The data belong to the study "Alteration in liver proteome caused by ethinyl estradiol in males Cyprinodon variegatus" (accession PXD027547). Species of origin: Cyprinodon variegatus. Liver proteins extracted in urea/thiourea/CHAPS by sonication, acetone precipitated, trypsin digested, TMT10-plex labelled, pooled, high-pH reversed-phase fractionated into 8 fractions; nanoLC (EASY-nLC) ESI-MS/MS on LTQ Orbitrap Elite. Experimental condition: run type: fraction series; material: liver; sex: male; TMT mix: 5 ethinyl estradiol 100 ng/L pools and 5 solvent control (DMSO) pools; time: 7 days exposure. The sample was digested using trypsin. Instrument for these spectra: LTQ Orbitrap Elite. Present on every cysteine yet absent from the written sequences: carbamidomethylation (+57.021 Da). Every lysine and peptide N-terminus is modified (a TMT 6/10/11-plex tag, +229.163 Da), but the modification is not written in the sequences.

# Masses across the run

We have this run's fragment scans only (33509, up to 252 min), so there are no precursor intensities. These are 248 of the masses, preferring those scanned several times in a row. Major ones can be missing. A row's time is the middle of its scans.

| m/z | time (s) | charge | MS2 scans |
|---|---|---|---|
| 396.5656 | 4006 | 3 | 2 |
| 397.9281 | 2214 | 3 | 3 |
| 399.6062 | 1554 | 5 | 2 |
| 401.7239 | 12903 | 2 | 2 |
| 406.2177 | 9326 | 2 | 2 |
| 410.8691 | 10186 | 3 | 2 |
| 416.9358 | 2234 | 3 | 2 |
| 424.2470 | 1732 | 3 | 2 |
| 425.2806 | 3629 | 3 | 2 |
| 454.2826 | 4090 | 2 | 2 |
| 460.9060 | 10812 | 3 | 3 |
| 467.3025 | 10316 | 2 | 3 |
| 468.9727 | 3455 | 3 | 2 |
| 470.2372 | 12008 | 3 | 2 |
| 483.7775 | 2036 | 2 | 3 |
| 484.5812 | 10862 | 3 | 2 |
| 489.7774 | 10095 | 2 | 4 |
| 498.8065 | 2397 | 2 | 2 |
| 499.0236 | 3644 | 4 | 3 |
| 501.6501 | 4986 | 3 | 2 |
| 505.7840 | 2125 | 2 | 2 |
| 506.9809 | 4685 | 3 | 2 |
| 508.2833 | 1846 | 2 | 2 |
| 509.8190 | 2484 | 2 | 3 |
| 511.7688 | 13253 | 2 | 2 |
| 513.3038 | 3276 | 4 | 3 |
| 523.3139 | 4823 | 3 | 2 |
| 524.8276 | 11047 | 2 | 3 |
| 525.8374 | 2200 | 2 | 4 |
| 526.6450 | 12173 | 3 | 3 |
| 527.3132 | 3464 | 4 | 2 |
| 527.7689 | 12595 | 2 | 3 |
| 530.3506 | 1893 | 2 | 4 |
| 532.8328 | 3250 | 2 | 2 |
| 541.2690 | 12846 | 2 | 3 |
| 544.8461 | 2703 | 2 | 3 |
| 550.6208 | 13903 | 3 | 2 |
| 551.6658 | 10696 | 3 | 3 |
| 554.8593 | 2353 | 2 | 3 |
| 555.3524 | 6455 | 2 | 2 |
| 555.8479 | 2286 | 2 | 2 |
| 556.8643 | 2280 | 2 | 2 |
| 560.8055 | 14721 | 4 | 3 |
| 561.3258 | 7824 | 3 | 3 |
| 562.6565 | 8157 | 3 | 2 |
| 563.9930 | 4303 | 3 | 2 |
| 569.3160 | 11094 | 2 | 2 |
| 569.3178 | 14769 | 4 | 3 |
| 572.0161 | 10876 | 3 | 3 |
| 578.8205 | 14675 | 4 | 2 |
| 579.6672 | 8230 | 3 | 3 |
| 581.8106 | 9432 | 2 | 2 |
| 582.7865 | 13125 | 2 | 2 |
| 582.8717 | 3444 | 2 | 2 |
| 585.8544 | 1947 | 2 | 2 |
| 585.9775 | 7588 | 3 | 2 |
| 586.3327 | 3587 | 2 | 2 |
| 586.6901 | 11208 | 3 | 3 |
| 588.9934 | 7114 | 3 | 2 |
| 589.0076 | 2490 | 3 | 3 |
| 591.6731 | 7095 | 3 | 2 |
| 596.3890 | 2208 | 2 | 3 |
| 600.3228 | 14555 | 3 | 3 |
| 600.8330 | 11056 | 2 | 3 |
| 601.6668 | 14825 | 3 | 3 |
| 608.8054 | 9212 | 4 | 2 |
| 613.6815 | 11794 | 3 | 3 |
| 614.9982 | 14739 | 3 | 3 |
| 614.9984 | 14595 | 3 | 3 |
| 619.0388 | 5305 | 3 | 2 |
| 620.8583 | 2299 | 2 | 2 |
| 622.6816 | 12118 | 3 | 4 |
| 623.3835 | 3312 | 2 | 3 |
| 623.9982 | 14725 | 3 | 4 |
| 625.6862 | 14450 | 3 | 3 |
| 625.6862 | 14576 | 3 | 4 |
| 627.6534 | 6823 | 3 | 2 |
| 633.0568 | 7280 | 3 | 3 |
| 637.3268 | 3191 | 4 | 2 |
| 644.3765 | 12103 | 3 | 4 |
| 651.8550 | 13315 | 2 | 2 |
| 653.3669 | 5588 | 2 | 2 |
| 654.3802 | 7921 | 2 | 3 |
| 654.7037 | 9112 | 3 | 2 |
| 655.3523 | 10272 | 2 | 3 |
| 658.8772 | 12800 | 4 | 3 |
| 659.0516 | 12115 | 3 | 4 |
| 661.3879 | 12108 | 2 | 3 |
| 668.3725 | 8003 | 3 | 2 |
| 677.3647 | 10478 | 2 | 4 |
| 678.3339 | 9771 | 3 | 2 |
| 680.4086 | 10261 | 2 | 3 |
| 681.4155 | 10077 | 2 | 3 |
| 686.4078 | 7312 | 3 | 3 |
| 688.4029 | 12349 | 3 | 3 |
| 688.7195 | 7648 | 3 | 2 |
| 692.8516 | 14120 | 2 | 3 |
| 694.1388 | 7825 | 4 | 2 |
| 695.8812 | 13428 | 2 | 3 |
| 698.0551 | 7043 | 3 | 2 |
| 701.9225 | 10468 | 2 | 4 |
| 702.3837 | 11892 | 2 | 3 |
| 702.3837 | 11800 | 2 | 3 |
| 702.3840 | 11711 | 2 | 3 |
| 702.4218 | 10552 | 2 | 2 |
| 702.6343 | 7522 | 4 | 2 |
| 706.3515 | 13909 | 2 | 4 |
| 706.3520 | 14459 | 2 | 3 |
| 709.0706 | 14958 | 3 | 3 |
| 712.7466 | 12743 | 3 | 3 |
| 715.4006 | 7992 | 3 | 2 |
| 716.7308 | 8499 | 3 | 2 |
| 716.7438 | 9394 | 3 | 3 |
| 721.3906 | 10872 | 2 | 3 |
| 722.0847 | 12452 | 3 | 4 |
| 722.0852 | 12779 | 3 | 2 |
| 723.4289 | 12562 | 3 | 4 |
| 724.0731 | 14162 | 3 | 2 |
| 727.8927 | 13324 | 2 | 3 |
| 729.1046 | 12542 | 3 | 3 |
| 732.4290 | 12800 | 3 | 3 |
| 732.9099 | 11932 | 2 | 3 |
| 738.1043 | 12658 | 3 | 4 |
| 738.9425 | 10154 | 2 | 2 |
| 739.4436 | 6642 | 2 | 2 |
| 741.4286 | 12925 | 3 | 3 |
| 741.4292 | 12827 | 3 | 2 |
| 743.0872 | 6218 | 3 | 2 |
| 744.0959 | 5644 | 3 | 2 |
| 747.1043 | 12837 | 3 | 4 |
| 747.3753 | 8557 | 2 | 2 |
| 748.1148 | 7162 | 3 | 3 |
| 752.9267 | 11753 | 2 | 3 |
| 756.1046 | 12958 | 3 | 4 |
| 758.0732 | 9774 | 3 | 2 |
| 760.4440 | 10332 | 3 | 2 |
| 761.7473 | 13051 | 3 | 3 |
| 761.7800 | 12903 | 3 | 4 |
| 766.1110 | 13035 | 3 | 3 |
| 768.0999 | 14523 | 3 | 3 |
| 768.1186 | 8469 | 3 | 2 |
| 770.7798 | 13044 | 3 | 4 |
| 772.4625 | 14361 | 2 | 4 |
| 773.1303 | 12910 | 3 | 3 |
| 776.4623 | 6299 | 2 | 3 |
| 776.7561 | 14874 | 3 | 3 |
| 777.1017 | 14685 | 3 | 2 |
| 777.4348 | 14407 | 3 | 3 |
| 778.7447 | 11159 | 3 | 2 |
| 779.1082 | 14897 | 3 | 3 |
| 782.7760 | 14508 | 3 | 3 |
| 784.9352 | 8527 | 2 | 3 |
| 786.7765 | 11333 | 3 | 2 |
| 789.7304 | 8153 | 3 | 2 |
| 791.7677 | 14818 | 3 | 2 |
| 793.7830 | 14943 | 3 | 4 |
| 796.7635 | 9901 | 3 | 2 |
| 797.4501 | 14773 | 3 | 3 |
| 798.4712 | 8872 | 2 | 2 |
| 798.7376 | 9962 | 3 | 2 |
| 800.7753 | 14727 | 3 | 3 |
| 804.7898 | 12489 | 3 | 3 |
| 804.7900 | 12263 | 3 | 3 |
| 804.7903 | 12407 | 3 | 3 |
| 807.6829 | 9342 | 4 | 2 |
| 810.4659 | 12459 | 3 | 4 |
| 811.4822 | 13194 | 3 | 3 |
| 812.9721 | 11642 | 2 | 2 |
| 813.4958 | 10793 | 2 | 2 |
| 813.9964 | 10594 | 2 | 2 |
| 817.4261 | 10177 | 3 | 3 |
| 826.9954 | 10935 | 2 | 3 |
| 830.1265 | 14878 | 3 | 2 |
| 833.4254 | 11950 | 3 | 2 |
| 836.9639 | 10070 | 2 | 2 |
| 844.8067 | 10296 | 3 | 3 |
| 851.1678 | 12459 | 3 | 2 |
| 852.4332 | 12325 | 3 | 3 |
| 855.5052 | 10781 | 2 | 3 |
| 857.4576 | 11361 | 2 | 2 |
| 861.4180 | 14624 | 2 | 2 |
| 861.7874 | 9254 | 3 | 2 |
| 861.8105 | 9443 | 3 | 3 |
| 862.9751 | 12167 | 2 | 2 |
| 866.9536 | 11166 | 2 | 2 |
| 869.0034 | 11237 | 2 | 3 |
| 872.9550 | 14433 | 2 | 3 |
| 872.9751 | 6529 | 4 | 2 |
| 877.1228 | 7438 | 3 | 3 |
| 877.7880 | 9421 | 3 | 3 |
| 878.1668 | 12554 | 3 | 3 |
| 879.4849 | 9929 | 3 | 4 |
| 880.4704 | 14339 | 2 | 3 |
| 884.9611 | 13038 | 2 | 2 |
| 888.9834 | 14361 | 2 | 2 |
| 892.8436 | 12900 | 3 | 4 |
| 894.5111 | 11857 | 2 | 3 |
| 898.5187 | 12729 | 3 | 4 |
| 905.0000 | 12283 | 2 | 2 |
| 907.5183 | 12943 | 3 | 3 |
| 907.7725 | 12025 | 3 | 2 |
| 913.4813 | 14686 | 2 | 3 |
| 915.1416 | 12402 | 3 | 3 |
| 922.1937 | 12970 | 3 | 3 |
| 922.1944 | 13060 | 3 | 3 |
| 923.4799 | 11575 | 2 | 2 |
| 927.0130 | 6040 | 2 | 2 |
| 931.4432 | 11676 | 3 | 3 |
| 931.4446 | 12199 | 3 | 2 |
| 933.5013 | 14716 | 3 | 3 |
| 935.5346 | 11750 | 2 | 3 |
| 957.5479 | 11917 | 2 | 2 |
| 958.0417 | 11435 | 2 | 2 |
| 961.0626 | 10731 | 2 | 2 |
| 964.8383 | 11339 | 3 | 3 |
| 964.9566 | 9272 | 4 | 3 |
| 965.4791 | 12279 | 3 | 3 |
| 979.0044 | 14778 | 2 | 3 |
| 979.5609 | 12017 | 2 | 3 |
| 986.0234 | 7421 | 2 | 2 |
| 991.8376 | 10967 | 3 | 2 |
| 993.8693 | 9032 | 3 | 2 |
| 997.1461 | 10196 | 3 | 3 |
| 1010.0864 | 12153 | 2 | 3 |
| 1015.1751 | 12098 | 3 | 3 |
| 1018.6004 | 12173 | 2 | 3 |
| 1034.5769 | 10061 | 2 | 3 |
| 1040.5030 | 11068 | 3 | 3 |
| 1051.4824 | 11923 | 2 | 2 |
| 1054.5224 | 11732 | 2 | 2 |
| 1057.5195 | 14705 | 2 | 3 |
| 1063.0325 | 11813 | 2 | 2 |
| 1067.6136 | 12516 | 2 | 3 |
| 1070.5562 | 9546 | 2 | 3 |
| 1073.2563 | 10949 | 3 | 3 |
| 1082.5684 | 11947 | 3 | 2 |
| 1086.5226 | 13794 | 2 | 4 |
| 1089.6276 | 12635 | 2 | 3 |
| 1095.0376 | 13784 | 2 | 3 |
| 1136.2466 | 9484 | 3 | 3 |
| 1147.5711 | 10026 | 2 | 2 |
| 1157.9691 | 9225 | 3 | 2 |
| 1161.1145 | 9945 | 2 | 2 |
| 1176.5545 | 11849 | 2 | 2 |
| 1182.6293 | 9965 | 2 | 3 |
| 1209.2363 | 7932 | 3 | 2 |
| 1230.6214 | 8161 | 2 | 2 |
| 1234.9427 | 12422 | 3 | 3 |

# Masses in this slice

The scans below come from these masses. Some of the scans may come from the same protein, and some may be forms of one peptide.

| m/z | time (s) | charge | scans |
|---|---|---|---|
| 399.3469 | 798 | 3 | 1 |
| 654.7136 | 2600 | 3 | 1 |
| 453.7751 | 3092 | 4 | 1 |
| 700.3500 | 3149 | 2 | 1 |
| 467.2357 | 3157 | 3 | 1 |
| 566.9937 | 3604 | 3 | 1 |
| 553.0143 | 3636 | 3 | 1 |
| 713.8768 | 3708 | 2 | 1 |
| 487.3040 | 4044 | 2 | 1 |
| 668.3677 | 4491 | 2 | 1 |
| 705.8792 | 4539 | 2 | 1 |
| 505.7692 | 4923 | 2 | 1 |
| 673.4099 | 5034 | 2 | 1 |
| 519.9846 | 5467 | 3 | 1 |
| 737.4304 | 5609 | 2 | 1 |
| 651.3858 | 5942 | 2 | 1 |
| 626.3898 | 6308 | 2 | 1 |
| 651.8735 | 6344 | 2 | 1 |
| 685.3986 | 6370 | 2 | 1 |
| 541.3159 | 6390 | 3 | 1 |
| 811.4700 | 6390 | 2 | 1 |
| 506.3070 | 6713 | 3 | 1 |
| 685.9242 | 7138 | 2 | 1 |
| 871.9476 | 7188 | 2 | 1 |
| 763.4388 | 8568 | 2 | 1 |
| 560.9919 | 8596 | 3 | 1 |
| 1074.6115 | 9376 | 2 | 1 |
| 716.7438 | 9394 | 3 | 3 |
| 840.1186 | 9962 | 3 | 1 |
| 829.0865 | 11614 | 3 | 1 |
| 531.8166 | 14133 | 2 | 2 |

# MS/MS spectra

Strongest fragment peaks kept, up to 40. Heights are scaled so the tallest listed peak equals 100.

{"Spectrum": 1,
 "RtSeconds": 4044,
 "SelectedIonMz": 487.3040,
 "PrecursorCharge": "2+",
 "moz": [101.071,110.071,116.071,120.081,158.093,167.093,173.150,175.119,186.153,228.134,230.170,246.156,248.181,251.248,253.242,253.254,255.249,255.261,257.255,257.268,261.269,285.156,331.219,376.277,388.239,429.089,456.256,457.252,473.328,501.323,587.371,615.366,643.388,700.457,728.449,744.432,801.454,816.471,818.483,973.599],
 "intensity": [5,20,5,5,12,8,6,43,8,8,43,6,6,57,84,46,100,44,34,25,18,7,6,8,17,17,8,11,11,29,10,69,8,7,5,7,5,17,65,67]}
Top candidate: TGLNIAR, probability 85%
Assigned peaks: 158.093 -> y1-NH3; 175.119 -> y1; 230.170 -> tag ion; 246.156 -> y2; 285.156 -> GLN internal; 331.219 -> b1; 388.239 -> b2; 456.256 -> y4-NH3; 473.328 -> a3; 501.323 -> b3; 587.371 -> a4; 615.366 -> b4; 643.388 -> y6; 700.457 -> a5; 728.449 -> b5; 973.599 -> precursor

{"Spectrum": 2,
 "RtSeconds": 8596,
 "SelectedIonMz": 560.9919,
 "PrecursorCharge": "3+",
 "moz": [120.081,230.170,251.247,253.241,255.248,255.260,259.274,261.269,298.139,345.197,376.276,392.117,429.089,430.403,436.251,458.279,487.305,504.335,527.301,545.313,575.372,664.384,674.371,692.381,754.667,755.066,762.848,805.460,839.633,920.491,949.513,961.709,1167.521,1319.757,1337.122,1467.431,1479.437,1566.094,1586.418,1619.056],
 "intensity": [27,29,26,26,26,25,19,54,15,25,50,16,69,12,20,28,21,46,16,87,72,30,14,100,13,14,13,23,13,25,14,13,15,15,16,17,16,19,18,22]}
Top candidate: DISFLDSVAQK, probability 99%
Assigned peaks: 120.081 -> imm. F; 230.170 -> tag ion; 345.197 -> b1; 376.276 -> y1; 458.279 -> b2; 487.305 -> y2-NH3; 504.335 -> y2; 527.301 -> b3-H2O; 545.313 -> b3; 575.372 -> y3; 664.384 -> a4; 674.371 -> b4-H2O; 692.381 -> b4; 805.460 -> b5; 920.491 -> b6

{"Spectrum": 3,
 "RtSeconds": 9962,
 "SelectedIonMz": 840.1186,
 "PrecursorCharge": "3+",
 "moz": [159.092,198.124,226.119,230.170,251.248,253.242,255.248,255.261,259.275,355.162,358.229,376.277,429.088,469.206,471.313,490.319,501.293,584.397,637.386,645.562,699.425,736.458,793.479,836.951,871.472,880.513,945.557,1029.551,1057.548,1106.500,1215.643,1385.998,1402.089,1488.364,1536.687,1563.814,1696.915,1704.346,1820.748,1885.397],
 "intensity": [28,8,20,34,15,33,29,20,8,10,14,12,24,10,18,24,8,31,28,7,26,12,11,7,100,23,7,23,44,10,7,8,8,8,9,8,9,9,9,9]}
Top candidate: QLLN[Deamidated]GDWPQENISGVFNK, probability 99%
Assigned peaks: 159.092 -> imm. W; 198.124 -> PQ-CO internal; 226.119 -> PQ internal; 230.170 -> tag ion; 355.162 -> PQE internal; 358.229 -> b1; 376.277 -> y1; 469.206 -> PQEN internal; 471.313 -> b2; 490.319 -> y2; 584.397 -> b3; 637.386 -> y3; 699.425 -> b4; 736.458 -> y4; 793.479 -> y5; 871.472 -> b6; 880.513 -> y6; 1029.551 -> a7; 1057.548 -> b7

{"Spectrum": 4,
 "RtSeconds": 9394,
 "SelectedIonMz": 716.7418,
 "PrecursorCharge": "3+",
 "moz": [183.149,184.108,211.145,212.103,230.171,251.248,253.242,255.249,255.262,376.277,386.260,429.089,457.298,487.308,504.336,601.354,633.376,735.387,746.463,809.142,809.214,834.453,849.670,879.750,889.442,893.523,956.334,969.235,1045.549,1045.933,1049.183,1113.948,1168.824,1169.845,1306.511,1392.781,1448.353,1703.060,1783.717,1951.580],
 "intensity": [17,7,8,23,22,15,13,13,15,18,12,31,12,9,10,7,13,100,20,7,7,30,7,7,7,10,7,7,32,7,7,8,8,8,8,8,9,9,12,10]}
Top candidate: GVAYDVPNPLFLEQK, probability 99%
Assigned peaks: 183.149 -> PL-CO internal; 184.108 -> PN-CO internal; 211.145 -> PL internal; 212.103 -> PN internal; 230.171 -> tag ion; 376.277 -> y1; 386.260 -> b2; 457.298 -> b3; 487.308 -> y2-NH3; 504.336 -> y2; 633.376 -> y3; 735.387 -> b5; 746.463 -> y4; 834.453 -> b6; 893.523 -> y5; 1045.549 -> b8

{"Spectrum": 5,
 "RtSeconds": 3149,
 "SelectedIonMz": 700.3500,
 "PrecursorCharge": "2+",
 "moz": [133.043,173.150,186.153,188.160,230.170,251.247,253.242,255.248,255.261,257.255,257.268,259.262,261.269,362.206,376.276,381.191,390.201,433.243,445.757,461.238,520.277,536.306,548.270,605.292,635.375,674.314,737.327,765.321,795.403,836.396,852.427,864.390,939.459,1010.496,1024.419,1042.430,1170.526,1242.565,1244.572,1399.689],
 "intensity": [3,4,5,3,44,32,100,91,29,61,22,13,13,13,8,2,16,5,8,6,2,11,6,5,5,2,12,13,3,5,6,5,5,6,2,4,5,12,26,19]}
Top candidate: CASGCVCK, probability 99%
Assigned peaks: 133.043 -> imm. C(cam); 230.170 -> tag ion; 362.206 -> a1; 376.276 -> y1; 390.201 -> b1; 433.243 -> a2; 461.238 -> b2; 520.277 -> a3; 536.306 -> y2; 548.270 -> b3; 605.292 -> b4; 635.375 -> y3; 737.327 -> a5; 765.321 -> b5; 795.403 -> y4; 836.396 -> a6; 852.427 -> y5; 864.390 -> b6; 939.459 -> y6; 1010.496 -> y7; 1024.419 -> b7; 1399.689 -> precursor

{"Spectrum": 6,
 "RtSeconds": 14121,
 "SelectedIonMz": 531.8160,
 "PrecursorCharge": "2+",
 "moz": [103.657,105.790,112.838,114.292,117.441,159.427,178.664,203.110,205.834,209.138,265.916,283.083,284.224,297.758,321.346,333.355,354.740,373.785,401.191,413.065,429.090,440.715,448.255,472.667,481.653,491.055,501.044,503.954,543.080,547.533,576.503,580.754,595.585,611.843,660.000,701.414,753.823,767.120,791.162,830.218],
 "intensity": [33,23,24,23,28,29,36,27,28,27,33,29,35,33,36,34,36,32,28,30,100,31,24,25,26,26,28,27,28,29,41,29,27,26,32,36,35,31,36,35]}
Top candidate: unknown

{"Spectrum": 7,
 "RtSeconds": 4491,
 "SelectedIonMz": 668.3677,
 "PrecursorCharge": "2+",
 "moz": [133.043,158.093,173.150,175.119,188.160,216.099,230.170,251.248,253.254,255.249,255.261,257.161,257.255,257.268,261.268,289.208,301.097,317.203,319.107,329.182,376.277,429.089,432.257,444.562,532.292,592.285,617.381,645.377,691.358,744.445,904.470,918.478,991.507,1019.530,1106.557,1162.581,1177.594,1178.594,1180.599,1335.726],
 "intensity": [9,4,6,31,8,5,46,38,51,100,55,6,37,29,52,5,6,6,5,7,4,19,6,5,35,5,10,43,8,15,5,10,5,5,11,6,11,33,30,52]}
Top candidate: STNLVCSAVR, probability 99%
Assigned peaks: 133.043 -> imm. C(cam); 158.093 -> y1-NH3; 175.119 -> y1; 230.170 -> tag ion; 257.161 -> y2-NH3; 289.208 -> a1; 301.097 -> CSA-H2O internal; 317.203 -> b1; 319.107 -> CSA internal; 329.182 -> TNL internal; 432.257 -> y4; 532.292 -> b3; 592.285 -> y5; 617.381 -> a4; 645.377 -> b4; 691.358 -> y6; 744.445 -> b5; 904.470 -> b6; 918.478 -> y8; 991.507 -> b7; 1019.530 -> y9; 1335.726 -> precursor

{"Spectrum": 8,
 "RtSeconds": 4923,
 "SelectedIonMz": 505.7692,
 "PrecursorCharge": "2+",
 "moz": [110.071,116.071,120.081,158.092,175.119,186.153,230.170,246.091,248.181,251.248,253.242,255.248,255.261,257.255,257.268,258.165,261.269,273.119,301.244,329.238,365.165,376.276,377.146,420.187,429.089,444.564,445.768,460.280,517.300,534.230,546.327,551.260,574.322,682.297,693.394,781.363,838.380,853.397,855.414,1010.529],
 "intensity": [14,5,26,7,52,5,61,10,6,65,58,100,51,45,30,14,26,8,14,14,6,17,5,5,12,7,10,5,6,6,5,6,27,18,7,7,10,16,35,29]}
Top candidate: VMGGFDR, probability 99%
Assigned peaks: 120.081 -> imm. F; 158.092 -> y1-NH3; 175.119 -> y1; 230.170 -> tag ion; 246.091 -> MGG internal; 273.119 -> y2-NH3; 301.244 -> a1; 329.238 -> b1; 377.146 -> GGFD internal; 420.187 -> y3-NH3; 460.280 -> b2; 517.300 -> b3; 534.230 -> y5-NH3; 546.327 -> a4; 551.260 -> y5; 574.322 -> b4; 682.297 -> y6; 1010.529 -> precursor

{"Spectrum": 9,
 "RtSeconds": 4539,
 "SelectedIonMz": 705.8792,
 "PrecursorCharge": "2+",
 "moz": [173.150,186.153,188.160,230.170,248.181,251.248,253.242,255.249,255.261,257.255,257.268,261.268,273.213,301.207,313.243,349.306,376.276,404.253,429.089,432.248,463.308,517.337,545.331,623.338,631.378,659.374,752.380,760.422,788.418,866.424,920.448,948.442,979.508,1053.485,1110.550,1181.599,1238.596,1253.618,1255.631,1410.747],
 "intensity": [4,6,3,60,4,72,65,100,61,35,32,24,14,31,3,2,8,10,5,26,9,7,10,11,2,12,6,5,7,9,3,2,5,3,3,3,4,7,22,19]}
Top candidate: AMLNECSK, probability 99%
Assigned peaks: 230.170 -> tag ion; 273.213 -> a1; 301.207 -> b1; 376.276 -> y1; 404.253 -> a2; 432.248 -> b2; 463.308 -> y2; 517.337 -> a3; 545.331 -> b3; 623.338 -> y3; 631.378 -> a4; 659.374 -> b4; 752.380 -> y4; 760.422 -> a5; 788.418 -> b5; 866.424 -> y5; 920.448 -> a6; 948.442 -> b6; 979.508 -> y6; 1110.550 -> y7; 1410.747 -> precursor

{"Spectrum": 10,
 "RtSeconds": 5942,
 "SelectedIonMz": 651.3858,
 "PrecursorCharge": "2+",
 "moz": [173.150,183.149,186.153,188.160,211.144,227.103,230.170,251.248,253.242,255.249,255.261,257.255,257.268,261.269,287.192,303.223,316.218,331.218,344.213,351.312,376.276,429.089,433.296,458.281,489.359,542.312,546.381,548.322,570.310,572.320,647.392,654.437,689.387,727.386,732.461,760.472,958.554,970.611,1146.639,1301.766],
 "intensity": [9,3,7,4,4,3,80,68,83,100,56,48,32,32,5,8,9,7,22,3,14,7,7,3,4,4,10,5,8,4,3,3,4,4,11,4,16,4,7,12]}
Top candidate: NPEWGLK, probability 90%
Assigned peaks: 230.170 -> tag ion; 316.218 -> a1; 344.213 -> b1; 376.276 -> y1; 489.359 -> y2; 542.312 -> a3; 546.381 -> y3; 570.310 -> b3; 732.461 -> y4; 958.554 -> y6; 1301.766 -> precursor

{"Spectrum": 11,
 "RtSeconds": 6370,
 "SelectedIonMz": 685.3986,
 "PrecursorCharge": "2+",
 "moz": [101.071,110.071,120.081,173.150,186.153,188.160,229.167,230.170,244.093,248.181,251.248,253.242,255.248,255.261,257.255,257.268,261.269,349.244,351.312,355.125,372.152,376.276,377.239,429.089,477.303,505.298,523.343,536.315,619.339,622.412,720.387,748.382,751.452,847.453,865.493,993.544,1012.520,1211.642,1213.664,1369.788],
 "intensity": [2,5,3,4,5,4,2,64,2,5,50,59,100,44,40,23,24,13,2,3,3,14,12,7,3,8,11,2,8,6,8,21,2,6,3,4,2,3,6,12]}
Top candidate: FQNEVFK, probability 99%
Assigned peaks: 101.071 -> imm. Q; 120.081 -> imm. F; 230.170 -> tag ion; 349.244 -> a1; 376.276 -> y1; 377.239 -> b1; 477.303 -> a2; 505.298 -> b2; 523.343 -> y2; 619.339 -> b3; 622.412 -> y3; 720.387 -> a4; 748.382 -> b4; 751.452 -> y4; 847.453 -> b5; 865.493 -> y5; 1369.788 -> precursor

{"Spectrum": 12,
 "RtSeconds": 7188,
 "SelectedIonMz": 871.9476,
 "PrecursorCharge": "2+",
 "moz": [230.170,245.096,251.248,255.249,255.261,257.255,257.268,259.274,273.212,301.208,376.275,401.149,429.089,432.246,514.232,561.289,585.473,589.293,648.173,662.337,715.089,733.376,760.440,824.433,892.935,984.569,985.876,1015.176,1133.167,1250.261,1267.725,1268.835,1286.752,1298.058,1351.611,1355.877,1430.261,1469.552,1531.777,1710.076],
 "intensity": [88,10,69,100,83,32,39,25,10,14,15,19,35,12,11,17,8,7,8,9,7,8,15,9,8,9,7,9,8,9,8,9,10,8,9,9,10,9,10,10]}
Top candidate: AMETAWSTMEK, probability 90%
Assigned peaks: 230.170 -> tag ion; 273.212 -> a1; 301.208 -> b1; 376.275 -> y1; 432.246 -> b2; 561.289 -> b3; 662.337 -> b4; 733.376 -> b5; 824.433 -> y5

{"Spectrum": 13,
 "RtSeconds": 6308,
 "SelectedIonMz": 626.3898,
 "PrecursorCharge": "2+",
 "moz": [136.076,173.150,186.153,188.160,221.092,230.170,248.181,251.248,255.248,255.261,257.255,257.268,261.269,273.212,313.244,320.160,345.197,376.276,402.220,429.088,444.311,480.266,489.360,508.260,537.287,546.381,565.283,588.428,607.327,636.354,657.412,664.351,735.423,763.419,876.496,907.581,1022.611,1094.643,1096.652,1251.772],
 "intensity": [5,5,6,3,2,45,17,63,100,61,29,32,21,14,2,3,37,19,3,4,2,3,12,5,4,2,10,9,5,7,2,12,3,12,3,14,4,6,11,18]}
Top candidate: DYVVGLK, probability 85%
Assigned peaks: 136.076 -> imm. Y; 230.170 -> tag ion; 345.197 -> b1; 376.276 -> y1; 480.266 -> a2; 489.360 -> y2; 508.260 -> b2; 546.381 -> y3; 607.327 -> b3; 735.423 -> a5; 763.419 -> b5; 876.496 -> b6; 907.581 -> y6; 1251.772 -> precursor

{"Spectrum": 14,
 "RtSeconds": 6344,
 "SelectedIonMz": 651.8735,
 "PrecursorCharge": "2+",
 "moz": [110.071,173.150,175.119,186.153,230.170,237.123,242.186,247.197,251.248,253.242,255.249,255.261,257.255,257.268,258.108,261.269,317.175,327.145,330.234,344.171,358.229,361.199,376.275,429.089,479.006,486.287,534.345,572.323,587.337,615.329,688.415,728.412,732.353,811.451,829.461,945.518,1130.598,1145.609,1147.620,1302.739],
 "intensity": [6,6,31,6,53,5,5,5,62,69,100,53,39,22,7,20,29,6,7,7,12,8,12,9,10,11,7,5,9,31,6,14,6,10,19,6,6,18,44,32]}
Top candidate: QQEITLWR, probability 99%
Assigned peaks: 175.119 -> y1; 230.170 -> tag ion; 330.234 -> a1; 344.171 -> y2-NH3; 358.229 -> b1; 361.199 -> y2; 486.287 -> b2; 587.337 -> a3; 615.329 -> b3; 688.415 -> y5; 728.412 -> b4; 811.451 -> b5-H2O; 829.461 -> b5; 945.518 -> y7; 1302.739 -> precursor

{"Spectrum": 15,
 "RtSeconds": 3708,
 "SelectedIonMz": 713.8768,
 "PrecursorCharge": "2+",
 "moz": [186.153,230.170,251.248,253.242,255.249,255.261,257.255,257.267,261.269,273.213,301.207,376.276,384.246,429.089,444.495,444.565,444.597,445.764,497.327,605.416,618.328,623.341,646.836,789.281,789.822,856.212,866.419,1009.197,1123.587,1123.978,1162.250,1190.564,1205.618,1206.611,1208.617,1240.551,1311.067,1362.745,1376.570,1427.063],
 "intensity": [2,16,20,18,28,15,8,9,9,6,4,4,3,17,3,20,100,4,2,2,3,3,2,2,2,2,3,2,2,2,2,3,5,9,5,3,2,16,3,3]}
Relative to scan 9, this peptide measures about 16.00 Da heavier. The peaks in common include that scan's b1, y1, y3 and y5.
Top candidate: AM[Oxidation]LNECSK, probability 90%
Assigned peaks: 230.170 -> tag ion; 273.213 -> a1; 301.207 -> b1; 376.276 -> y1; 384.246 -> b2-CH4SO; 497.327 -> b3-CH4SO; 623.341 -> y3; 866.419 -> y5

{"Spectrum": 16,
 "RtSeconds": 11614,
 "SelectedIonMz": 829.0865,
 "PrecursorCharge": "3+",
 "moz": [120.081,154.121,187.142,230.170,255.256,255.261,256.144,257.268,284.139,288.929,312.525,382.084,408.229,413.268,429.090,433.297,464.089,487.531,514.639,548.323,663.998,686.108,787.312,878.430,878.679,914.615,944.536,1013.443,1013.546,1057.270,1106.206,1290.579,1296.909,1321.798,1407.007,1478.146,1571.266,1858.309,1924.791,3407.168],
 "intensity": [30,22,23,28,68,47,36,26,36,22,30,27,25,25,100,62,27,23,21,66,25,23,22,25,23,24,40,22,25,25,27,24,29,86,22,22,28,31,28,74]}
Top candidate: no reliable match

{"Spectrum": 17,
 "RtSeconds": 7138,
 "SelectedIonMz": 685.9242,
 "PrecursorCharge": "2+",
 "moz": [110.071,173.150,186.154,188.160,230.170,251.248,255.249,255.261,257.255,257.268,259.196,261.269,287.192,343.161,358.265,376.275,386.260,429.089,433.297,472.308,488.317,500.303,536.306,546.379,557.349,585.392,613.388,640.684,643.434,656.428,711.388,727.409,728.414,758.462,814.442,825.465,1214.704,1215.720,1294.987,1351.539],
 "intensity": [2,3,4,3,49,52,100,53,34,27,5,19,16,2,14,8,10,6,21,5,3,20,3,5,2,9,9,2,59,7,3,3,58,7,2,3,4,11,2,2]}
Top candidate: GVNLDPLGK, probability 99%
Assigned peaks: 230.170 -> tag ion; 259.196 -> a1; 287.192 -> b1; 343.161 -> NLD internal; 358.265 -> a2; 376.275 -> y1; 386.260 -> b2; 433.297 -> y2; 472.308 -> a3; 500.303 -> b3; 546.379 -> y3; 585.392 -> a4; 613.388 -> b4; 643.434 -> y4; 711.388 -> b5-NH3; 728.414 -> b5; 758.462 -> y5; 825.465 -> b6

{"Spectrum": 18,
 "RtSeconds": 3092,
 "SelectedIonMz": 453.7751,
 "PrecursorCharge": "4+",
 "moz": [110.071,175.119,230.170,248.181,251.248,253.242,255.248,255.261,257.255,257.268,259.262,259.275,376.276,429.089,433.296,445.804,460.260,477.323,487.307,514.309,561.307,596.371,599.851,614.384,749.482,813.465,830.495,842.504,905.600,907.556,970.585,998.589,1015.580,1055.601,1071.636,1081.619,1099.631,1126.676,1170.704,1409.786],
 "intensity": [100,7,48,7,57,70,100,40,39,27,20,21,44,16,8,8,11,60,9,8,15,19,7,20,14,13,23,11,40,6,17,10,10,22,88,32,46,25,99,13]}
Top candidate: TETIRPATVHTK, probability 99%
Assigned peaks: 110.071 -> imm. H; 230.170 -> tag ion; 376.276 -> y1; 460.260 -> b2; 477.323 -> y2; 561.307 -> b3; 596.371 -> y3-H2O; 599.851 -> b9^2; 614.384 -> y3; 813.465 -> b5-NH3; 830.495 -> b5; 970.585 -> a7; 998.589 -> b7; 1071.636 -> a8; 1081.619 -> b8-H2O; 1099.631 -> b8

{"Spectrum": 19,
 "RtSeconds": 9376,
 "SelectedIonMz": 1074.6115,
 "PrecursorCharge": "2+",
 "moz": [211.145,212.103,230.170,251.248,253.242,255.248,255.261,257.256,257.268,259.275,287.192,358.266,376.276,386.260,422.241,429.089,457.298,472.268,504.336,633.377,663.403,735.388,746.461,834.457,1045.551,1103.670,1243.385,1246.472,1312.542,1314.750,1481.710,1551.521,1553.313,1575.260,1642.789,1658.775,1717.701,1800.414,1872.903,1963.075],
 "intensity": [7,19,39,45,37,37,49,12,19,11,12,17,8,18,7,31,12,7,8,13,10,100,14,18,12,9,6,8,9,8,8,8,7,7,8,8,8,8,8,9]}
The same neutral mass as scan 4, at another charge and at about the same time. Recurring here: that scan's b3, b5, b6, b8, y1, y2, y3 and y4.
Top candidate: GVAYDVPNPLFLEQK, probability 99%
Assigned peaks: 230.170 -> tag ion; 287.192 -> b1; 358.266 -> a2; 376.276 -> y1; 386.260 -> b2; 422.241 -> PNPL internal; 457.298 -> b3; 504.336 -> y2; 633.377 -> y3; 735.388 -> b5; 746.461 -> y4; 834.457 -> b6; 1045.551 -> b8; 1103.670 -> y7

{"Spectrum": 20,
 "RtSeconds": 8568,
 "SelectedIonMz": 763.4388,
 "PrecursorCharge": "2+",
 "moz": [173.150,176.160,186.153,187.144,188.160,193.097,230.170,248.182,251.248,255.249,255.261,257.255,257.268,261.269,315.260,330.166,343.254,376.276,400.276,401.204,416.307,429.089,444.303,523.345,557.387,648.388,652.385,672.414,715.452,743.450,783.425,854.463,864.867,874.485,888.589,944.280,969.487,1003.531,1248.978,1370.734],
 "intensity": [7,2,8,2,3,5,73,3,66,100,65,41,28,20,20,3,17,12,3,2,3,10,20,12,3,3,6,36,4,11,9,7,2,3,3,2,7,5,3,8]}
Top candidate: LTIDAMEFK, probability 99%
Assigned peaks: 230.170 -> tag ion; 315.260 -> a1; 330.166 -> TID internal; 343.254 -> b1; 376.276 -> y1; 401.204 -> TIDA internal; 416.307 -> a2; 444.303 -> b2; 523.345 -> y2; 557.387 -> b3; 652.385 -> y3; 672.414 -> b4; 715.452 -> a5; 743.450 -> b5; 783.425 -> y4; 854.463 -> y5; 874.485 -> b6; 969.487 -> y6; 1003.531 -> b7

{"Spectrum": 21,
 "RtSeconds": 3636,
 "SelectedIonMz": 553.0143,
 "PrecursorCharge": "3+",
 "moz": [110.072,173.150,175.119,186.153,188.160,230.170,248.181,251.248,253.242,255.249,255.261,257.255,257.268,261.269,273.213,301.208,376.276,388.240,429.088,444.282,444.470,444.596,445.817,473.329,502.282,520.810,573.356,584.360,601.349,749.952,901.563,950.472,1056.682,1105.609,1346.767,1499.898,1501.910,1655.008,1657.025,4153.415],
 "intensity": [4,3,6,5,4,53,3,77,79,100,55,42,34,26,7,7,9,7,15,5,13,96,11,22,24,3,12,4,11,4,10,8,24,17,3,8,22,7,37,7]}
Top candidate: ASNVPEKPK, probability 90%
Assigned peaks: 230.170 -> tag ion; 273.213 -> a1; 301.208 -> b1; 376.276 -> y1; 388.240 -> b2; 473.329 -> y2; 502.282 -> b3; 573.356 -> a4; 601.349 -> b4; 1056.682 -> y5; 1657.025 -> precursor

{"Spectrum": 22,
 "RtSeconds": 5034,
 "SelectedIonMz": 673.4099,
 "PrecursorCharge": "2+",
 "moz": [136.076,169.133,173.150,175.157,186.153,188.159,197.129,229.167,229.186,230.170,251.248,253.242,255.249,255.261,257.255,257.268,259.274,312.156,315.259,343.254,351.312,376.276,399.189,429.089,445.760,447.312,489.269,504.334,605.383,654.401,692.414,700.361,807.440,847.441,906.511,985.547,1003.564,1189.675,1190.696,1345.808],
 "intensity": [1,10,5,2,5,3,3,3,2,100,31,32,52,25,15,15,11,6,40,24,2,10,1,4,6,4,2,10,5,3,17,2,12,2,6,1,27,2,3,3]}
Top candidate: IPVDSTGAK, probability 99%
Assigned peaks: 230.170 -> tag ion; 312.156 -> PVD internal; 315.259 -> a1; 343.254 -> b1; 376.276 -> y1; 399.189 -> PVDS internal; 447.312 -> y2; 504.334 -> y3; 605.383 -> y4; 654.401 -> b4; 692.414 -> y5; 807.440 -> y6; 906.511 -> y7; 985.547 -> y8-H2O; 1003.564 -> y8; 1345.808 -> precursor

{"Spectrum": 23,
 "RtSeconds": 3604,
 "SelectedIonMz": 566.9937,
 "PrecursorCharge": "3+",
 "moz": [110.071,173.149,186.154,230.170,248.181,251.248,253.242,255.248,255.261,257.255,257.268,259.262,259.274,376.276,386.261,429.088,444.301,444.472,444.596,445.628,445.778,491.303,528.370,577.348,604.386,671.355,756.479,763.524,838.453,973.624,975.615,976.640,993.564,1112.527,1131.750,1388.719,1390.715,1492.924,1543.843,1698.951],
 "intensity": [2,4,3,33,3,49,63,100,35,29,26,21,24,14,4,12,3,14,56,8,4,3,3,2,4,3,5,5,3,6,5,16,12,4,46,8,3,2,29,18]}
Top candidate: KGFSDENSK, probability 65%
Assigned peaks: 230.170 -> tag ion; 376.276 -> y1; 577.348 -> y3; 763.524 -> a3; 993.564 -> b5; 1112.527 -> y8

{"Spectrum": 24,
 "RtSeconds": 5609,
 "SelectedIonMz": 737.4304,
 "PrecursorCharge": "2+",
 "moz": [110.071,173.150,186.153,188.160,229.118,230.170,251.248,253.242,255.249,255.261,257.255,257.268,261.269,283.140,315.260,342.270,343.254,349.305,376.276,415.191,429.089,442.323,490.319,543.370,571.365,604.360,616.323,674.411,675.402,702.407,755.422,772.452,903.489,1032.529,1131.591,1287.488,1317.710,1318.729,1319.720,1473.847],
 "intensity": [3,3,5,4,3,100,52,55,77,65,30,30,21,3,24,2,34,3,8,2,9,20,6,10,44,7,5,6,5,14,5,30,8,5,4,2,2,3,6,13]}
Top candidate: IVEMPANNK, probability 99%
Assigned peaks: 230.170 -> tag ion; 283.140 -> PAN internal; 315.260 -> a1; 343.254 -> b1; 376.276 -> y1; 442.323 -> b2; 490.319 -> y2; 543.370 -> a3; 571.365 -> b3; 604.360 -> y3; 674.411 -> a4; 675.402 -> y4; 702.407 -> b4; 755.422 -> y5-NH3; 772.452 -> y5; 903.489 -> y6; 1032.529 -> y7; 1131.591 -> y8; 1473.847 -> precursor

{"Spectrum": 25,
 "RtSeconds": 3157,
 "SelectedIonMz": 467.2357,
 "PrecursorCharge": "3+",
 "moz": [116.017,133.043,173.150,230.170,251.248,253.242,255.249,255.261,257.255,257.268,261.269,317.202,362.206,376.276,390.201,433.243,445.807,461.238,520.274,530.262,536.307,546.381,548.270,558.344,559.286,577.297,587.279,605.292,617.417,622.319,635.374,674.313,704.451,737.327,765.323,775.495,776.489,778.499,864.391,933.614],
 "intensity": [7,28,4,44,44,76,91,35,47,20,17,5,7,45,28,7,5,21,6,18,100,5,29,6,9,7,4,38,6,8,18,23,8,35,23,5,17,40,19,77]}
Same neutral mass as scan 5, in a different charge state and at about the same time. Recurring here: scan 5's b2, b3, b4, b5, b6, y1, y2 and y3.
Top candidate: CASGCVCK, probability 99%
Assigned peaks: 133.043 -> imm. C(cam); 230.170 -> tag ion; 362.206 -> a1; 376.276 -> y1; 390.201 -> b1; 433.243 -> a2; 461.238 -> b2; 520.274 -> a3; 530.262 -> b3-H2O; 536.307 -> y2; 548.270 -> b3; 577.297 -> a4; 587.279 -> b4-H2O; 605.292 -> b4; 635.374 -> y3; 737.327 -> a5; 765.323 -> b5; 864.391 -> b6

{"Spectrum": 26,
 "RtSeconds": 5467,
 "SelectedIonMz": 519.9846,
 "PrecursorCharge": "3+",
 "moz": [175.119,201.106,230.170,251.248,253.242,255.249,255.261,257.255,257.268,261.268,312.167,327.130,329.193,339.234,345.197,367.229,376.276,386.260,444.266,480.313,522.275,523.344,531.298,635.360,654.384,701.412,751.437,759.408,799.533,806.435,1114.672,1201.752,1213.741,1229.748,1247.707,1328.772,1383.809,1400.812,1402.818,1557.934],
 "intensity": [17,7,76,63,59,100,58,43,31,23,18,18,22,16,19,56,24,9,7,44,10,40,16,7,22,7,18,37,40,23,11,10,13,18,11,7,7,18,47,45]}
Top candidate: DVSLDIKPGR, probability 99%
Assigned peaks: 175.119 -> y1; 230.170 -> tag ion; 312.167 -> y3-NH3; 329.193 -> y3; 345.197 -> b1; 444.266 -> b2; 531.298 -> b3; 759.408 -> b5; 799.533 -> y5; 1114.672 -> y8; 1201.752 -> a7; 1213.741 -> y9; 1229.748 -> b7; 1557.934 -> precursor

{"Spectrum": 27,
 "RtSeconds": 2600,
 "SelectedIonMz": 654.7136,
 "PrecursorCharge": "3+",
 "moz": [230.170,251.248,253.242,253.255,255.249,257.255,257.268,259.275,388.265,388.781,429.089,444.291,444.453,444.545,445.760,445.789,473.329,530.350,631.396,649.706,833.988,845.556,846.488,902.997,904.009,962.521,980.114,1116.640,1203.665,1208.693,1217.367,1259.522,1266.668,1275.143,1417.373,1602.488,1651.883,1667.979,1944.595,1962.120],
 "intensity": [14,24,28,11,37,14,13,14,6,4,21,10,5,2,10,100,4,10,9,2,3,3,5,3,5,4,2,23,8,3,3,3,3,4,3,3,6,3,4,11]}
Top candidate: TKGQQDSQTGPK, probability 90%
Assigned peaks: 230.170 -> tag ion; 473.329 -> y2; 530.350 -> y3; 631.396 -> y4; 846.488 -> y6; 1116.640 -> b6; 1203.665 -> b7; 1962.120 -> precursor

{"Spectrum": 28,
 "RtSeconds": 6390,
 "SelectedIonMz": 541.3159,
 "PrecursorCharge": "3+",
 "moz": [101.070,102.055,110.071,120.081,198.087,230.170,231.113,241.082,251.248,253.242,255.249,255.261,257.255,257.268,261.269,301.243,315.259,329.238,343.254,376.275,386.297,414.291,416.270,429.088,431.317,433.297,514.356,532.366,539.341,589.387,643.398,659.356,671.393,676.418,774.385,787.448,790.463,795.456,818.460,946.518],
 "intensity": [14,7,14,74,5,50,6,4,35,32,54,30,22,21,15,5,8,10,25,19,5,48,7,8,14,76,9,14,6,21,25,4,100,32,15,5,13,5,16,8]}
Top candidate: LAQEFQSGVGK, probability 99%
Assigned peaks: 101.070 -> imm. Q; 102.055 -> imm. E; 120.081 -> imm. F; 230.170 -> tag ion; 315.259 -> a1; 343.254 -> b1; 376.275 -> y1; 386.297 -> a2; 414.291 -> b2; 416.270 -> y2-NH3; 433.297 -> y2; 514.356 -> a3; 532.366 -> y3; 589.387 -> y4; 643.398 -> a4; 671.393 -> b4; 676.418 -> y5; 787.448 -> y6-NH3; 790.463 -> a5; 818.460 -> b5; 946.518 -> b6

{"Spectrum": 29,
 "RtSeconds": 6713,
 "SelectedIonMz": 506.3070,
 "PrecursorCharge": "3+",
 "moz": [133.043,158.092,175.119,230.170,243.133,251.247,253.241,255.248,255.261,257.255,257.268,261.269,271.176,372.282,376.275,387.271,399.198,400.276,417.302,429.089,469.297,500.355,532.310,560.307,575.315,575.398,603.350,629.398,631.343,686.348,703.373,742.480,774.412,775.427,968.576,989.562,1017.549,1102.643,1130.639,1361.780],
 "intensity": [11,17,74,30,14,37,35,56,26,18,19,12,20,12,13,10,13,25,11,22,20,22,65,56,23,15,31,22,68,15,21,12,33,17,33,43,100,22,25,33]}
Top candidate: YRPELELVLR, probability 99%
Assigned peaks: 158.092 -> y1-NH3; 175.119 -> y1; 230.170 -> tag ion; 271.176 -> y2-NH3; 387.271 -> y3; 500.355 -> y4; 532.310 -> b2-NH3; 629.398 -> y5; 742.480 -> y6; 775.427 -> b4; 968.576 -> y8; 989.562 -> a6; 1017.549 -> b6; 1102.643 -> a7; 1130.639 -> b7
Further peaks fit a co-eluting peptide: GLCAIAQAESLR (3+, m/z 506.62): 400.276 -> b2; 560.307 -> b3; 575.315 -> y5; 631.343 -> b4; 703.373 -> y6; 774.412 -> y7

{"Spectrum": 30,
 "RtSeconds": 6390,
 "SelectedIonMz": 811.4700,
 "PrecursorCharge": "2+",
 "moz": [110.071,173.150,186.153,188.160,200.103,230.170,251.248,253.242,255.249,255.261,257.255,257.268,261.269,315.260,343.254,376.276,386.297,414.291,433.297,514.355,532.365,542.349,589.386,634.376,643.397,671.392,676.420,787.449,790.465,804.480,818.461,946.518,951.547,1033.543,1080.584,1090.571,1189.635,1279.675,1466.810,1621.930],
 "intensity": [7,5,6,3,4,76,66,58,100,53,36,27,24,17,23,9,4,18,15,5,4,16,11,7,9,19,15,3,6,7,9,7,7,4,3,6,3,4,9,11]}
Same neutral mass as scan 28, in a different charge state and at about the same time. Shared peaks include scan 28's b4, b5, b6, y1, y2, y3, y4 and y5.
Top candidate: LAQEFQSGVGK, probability 99%
Assigned peaks: 230.170 -> tag ion; 315.260 -> a1; 343.254 -> b1; 376.276 -> y1; 386.297 -> a2; 414.291 -> b2; 433.297 -> y2; 514.355 -> a3; 532.365 -> y3; 542.349 -> b3; 589.386 -> y4; 643.397 -> a4; 671.392 -> b4; 676.420 -> y5; 787.449 -> y6-NH3; 790.465 -> a5; 804.480 -> y6; 818.461 -> b5; 946.518 -> b6; 951.547 -> y7; 1033.543 -> b7; 1080.584 -> y8; 1090.571 -> b8; 1189.635 -> b9; 1279.675 -> y10; 1621.930 -> precursor

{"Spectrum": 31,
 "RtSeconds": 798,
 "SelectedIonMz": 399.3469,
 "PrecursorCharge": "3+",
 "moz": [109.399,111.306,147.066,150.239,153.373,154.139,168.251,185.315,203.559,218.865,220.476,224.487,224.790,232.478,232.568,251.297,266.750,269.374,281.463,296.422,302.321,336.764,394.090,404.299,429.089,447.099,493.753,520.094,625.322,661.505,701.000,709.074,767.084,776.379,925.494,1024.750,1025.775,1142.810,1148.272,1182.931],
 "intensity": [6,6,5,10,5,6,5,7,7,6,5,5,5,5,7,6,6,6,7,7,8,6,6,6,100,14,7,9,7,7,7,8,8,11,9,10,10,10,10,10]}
Top candidate: unknown

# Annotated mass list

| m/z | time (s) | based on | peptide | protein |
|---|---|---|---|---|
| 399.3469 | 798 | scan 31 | unknown | - |
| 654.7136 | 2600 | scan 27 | TKGQQDSQTGPK | NOP2 nucleolar protein homolog (yeast) (A0A3Q2DKW4) |
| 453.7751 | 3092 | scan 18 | TETIRPATVHTK | Carnitine O-palmitoyltransferase 2, mitochondrial (A0A3Q2CFS4) |
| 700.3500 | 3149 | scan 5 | CASGCVCK | Metallothionein (A0A3Q2FS41) |
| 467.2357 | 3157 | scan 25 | CASGCVCK | Metallothionein (A0A3Q2FS41) |
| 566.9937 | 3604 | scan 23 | KGFSDENSK (uncertain) | NOP2 nucleolar protein homolog (yeast) (A0A3Q2DKW4), if the peptide is right |
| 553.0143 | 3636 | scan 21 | ASNVPEKPK | Upstream binding transcription factor (A0A3Q2E9Q4) |
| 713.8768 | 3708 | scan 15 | AM[Oxidation]LNECSK | Carnitine O-palmitoyltransferase 2, mitochondrial (A0A3Q2CFS4) |
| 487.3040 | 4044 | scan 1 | TGLNIAR | Lanosterol 14-alpha demethylase (A0A3Q2E4G2) |
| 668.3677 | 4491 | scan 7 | STNLVCSAVR | Carnitine O-palmitoyltransferase 2, mitochondrial (A0A3Q2CFS4) |
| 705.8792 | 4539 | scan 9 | AMLNECSK | Carnitine O-palmitoyltransferase 2, mitochondrial (A0A3Q2CFS4) |
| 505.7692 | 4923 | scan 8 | VMGGFDR | NOP2 nucleolar protein homolog (yeast) (A0A3Q2DKW4) |
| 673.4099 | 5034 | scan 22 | IPVDSTGAK | Ubiquitin family domain containing 1 (A0A3Q2EB07) |
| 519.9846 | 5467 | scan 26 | DVSLDIKPGR | ATP binding cassette subfamily C member 2 (A0A3Q2CAE9) |
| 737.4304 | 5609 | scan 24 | IVEMPANNK | Methyltransferase-like 26 (A0A3Q2G265) |
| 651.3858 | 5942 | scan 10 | NPEWGLK | Methyltransferase-like 26 (A0A3Q2G265) |
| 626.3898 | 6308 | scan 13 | DYVVGLK | ATP binding cassette subfamily C member 2 (A0A3Q2CAE9) |
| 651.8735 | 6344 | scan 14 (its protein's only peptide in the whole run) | QQEITLWR | VPS26, retromer complex component B (A0A3Q2CAP7) (rests on one peptide) |
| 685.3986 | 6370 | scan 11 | FQNEVFK | Carnitine O-palmitoyltransferase 2, mitochondrial (A0A3Q2CFS4) |
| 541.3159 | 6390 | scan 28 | LAQEFQSGVGK | Carnitine O-palmitoyltransferase 2, mitochondrial (A0A3Q2CFS4) |
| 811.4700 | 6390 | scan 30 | LAQEFQSGVGK | Carnitine O-palmitoyltransferase 2, mitochondrial (A0A3Q2CFS4) |
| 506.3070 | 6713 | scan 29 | YRPELELVLR | ATP binding cassette subfamily C member 2 (A0A3Q2CAE9) |
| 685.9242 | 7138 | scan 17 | GVNLDPLGK | NOP2 nucleolar protein homolog (yeast) (A0A3Q2DKW4) |
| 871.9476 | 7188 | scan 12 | AMETAWSTMEK | Upstream binding transcription factor (A0A3Q2E9Q4) |
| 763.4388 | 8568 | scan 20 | LTIDAMEFK | Carnitine O-palmitoyltransferase 2, mitochondrial (A0A3Q2CFS4) |
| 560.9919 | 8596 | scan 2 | DISFLDSVAQK | Methyltransferase-like 26 (A0A3Q2G265) |
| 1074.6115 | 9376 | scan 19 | GVAYDVPNPLFLEQK | Lanosterol 14-alpha demethylase (A0A3Q2E4G2) |
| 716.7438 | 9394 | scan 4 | GVAYDVPNPLFLEQK | Lanosterol 14-alpha demethylase (A0A3Q2E4G2) |
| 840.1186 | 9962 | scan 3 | QLLN[Deamidated]GDWPQENISGVFNK | Terpene cyclase/mutase family member (A0A3Q2GRI9) |
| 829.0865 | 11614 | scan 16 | unknown | - |
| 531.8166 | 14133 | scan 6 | unknown | - |

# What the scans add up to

- Scans 1, 4 and 19: 2 peptides of Lanosterol 14-alpha demethylase (A0A3Q2E4G2). These scans cover residues 138-152 and 157-163 of its 499 residues.
- Scans 2, 10 and 24: 3 peptides of Methyltransferase-like 26 (A0A3Q2G265). These scans cover residues 163-180 and 188-196 of its 206 residues.
- Scans 7, 9, 11, 15, 18, 20, 28 and 30: 6 peptides of Carnitine O-palmitoyltransferase 2, mitochondrial (A0A3Q2CFS4). These scans cover residues 93-103, 162-171, 393-399, 451-459, 509-520 and 540-547 of its 667 residues.
- Scans 8, 17 and 27: 3 peptides of NOP2 nucleolar protein homolog (yeast) (A0A3Q2DKW4). These scans cover residues 354-362, 472-478 and 675-686 of its 766 residues. Scan 23 may belong here too.
- Scans 12 and 21: 2 peptides of Upstream binding transcription factor (A0A3Q2E9Q4). These scans cover residues 186-194 and 503-513 of its 780 residues.
- Scans 13, 26 and 29: 3 peptides of ATP binding cassette subfamily C member 2 (A0A3Q2CAE9). These scans cover residues 684-693, 1331-1340 and 1439-1445 of its 1568 residues.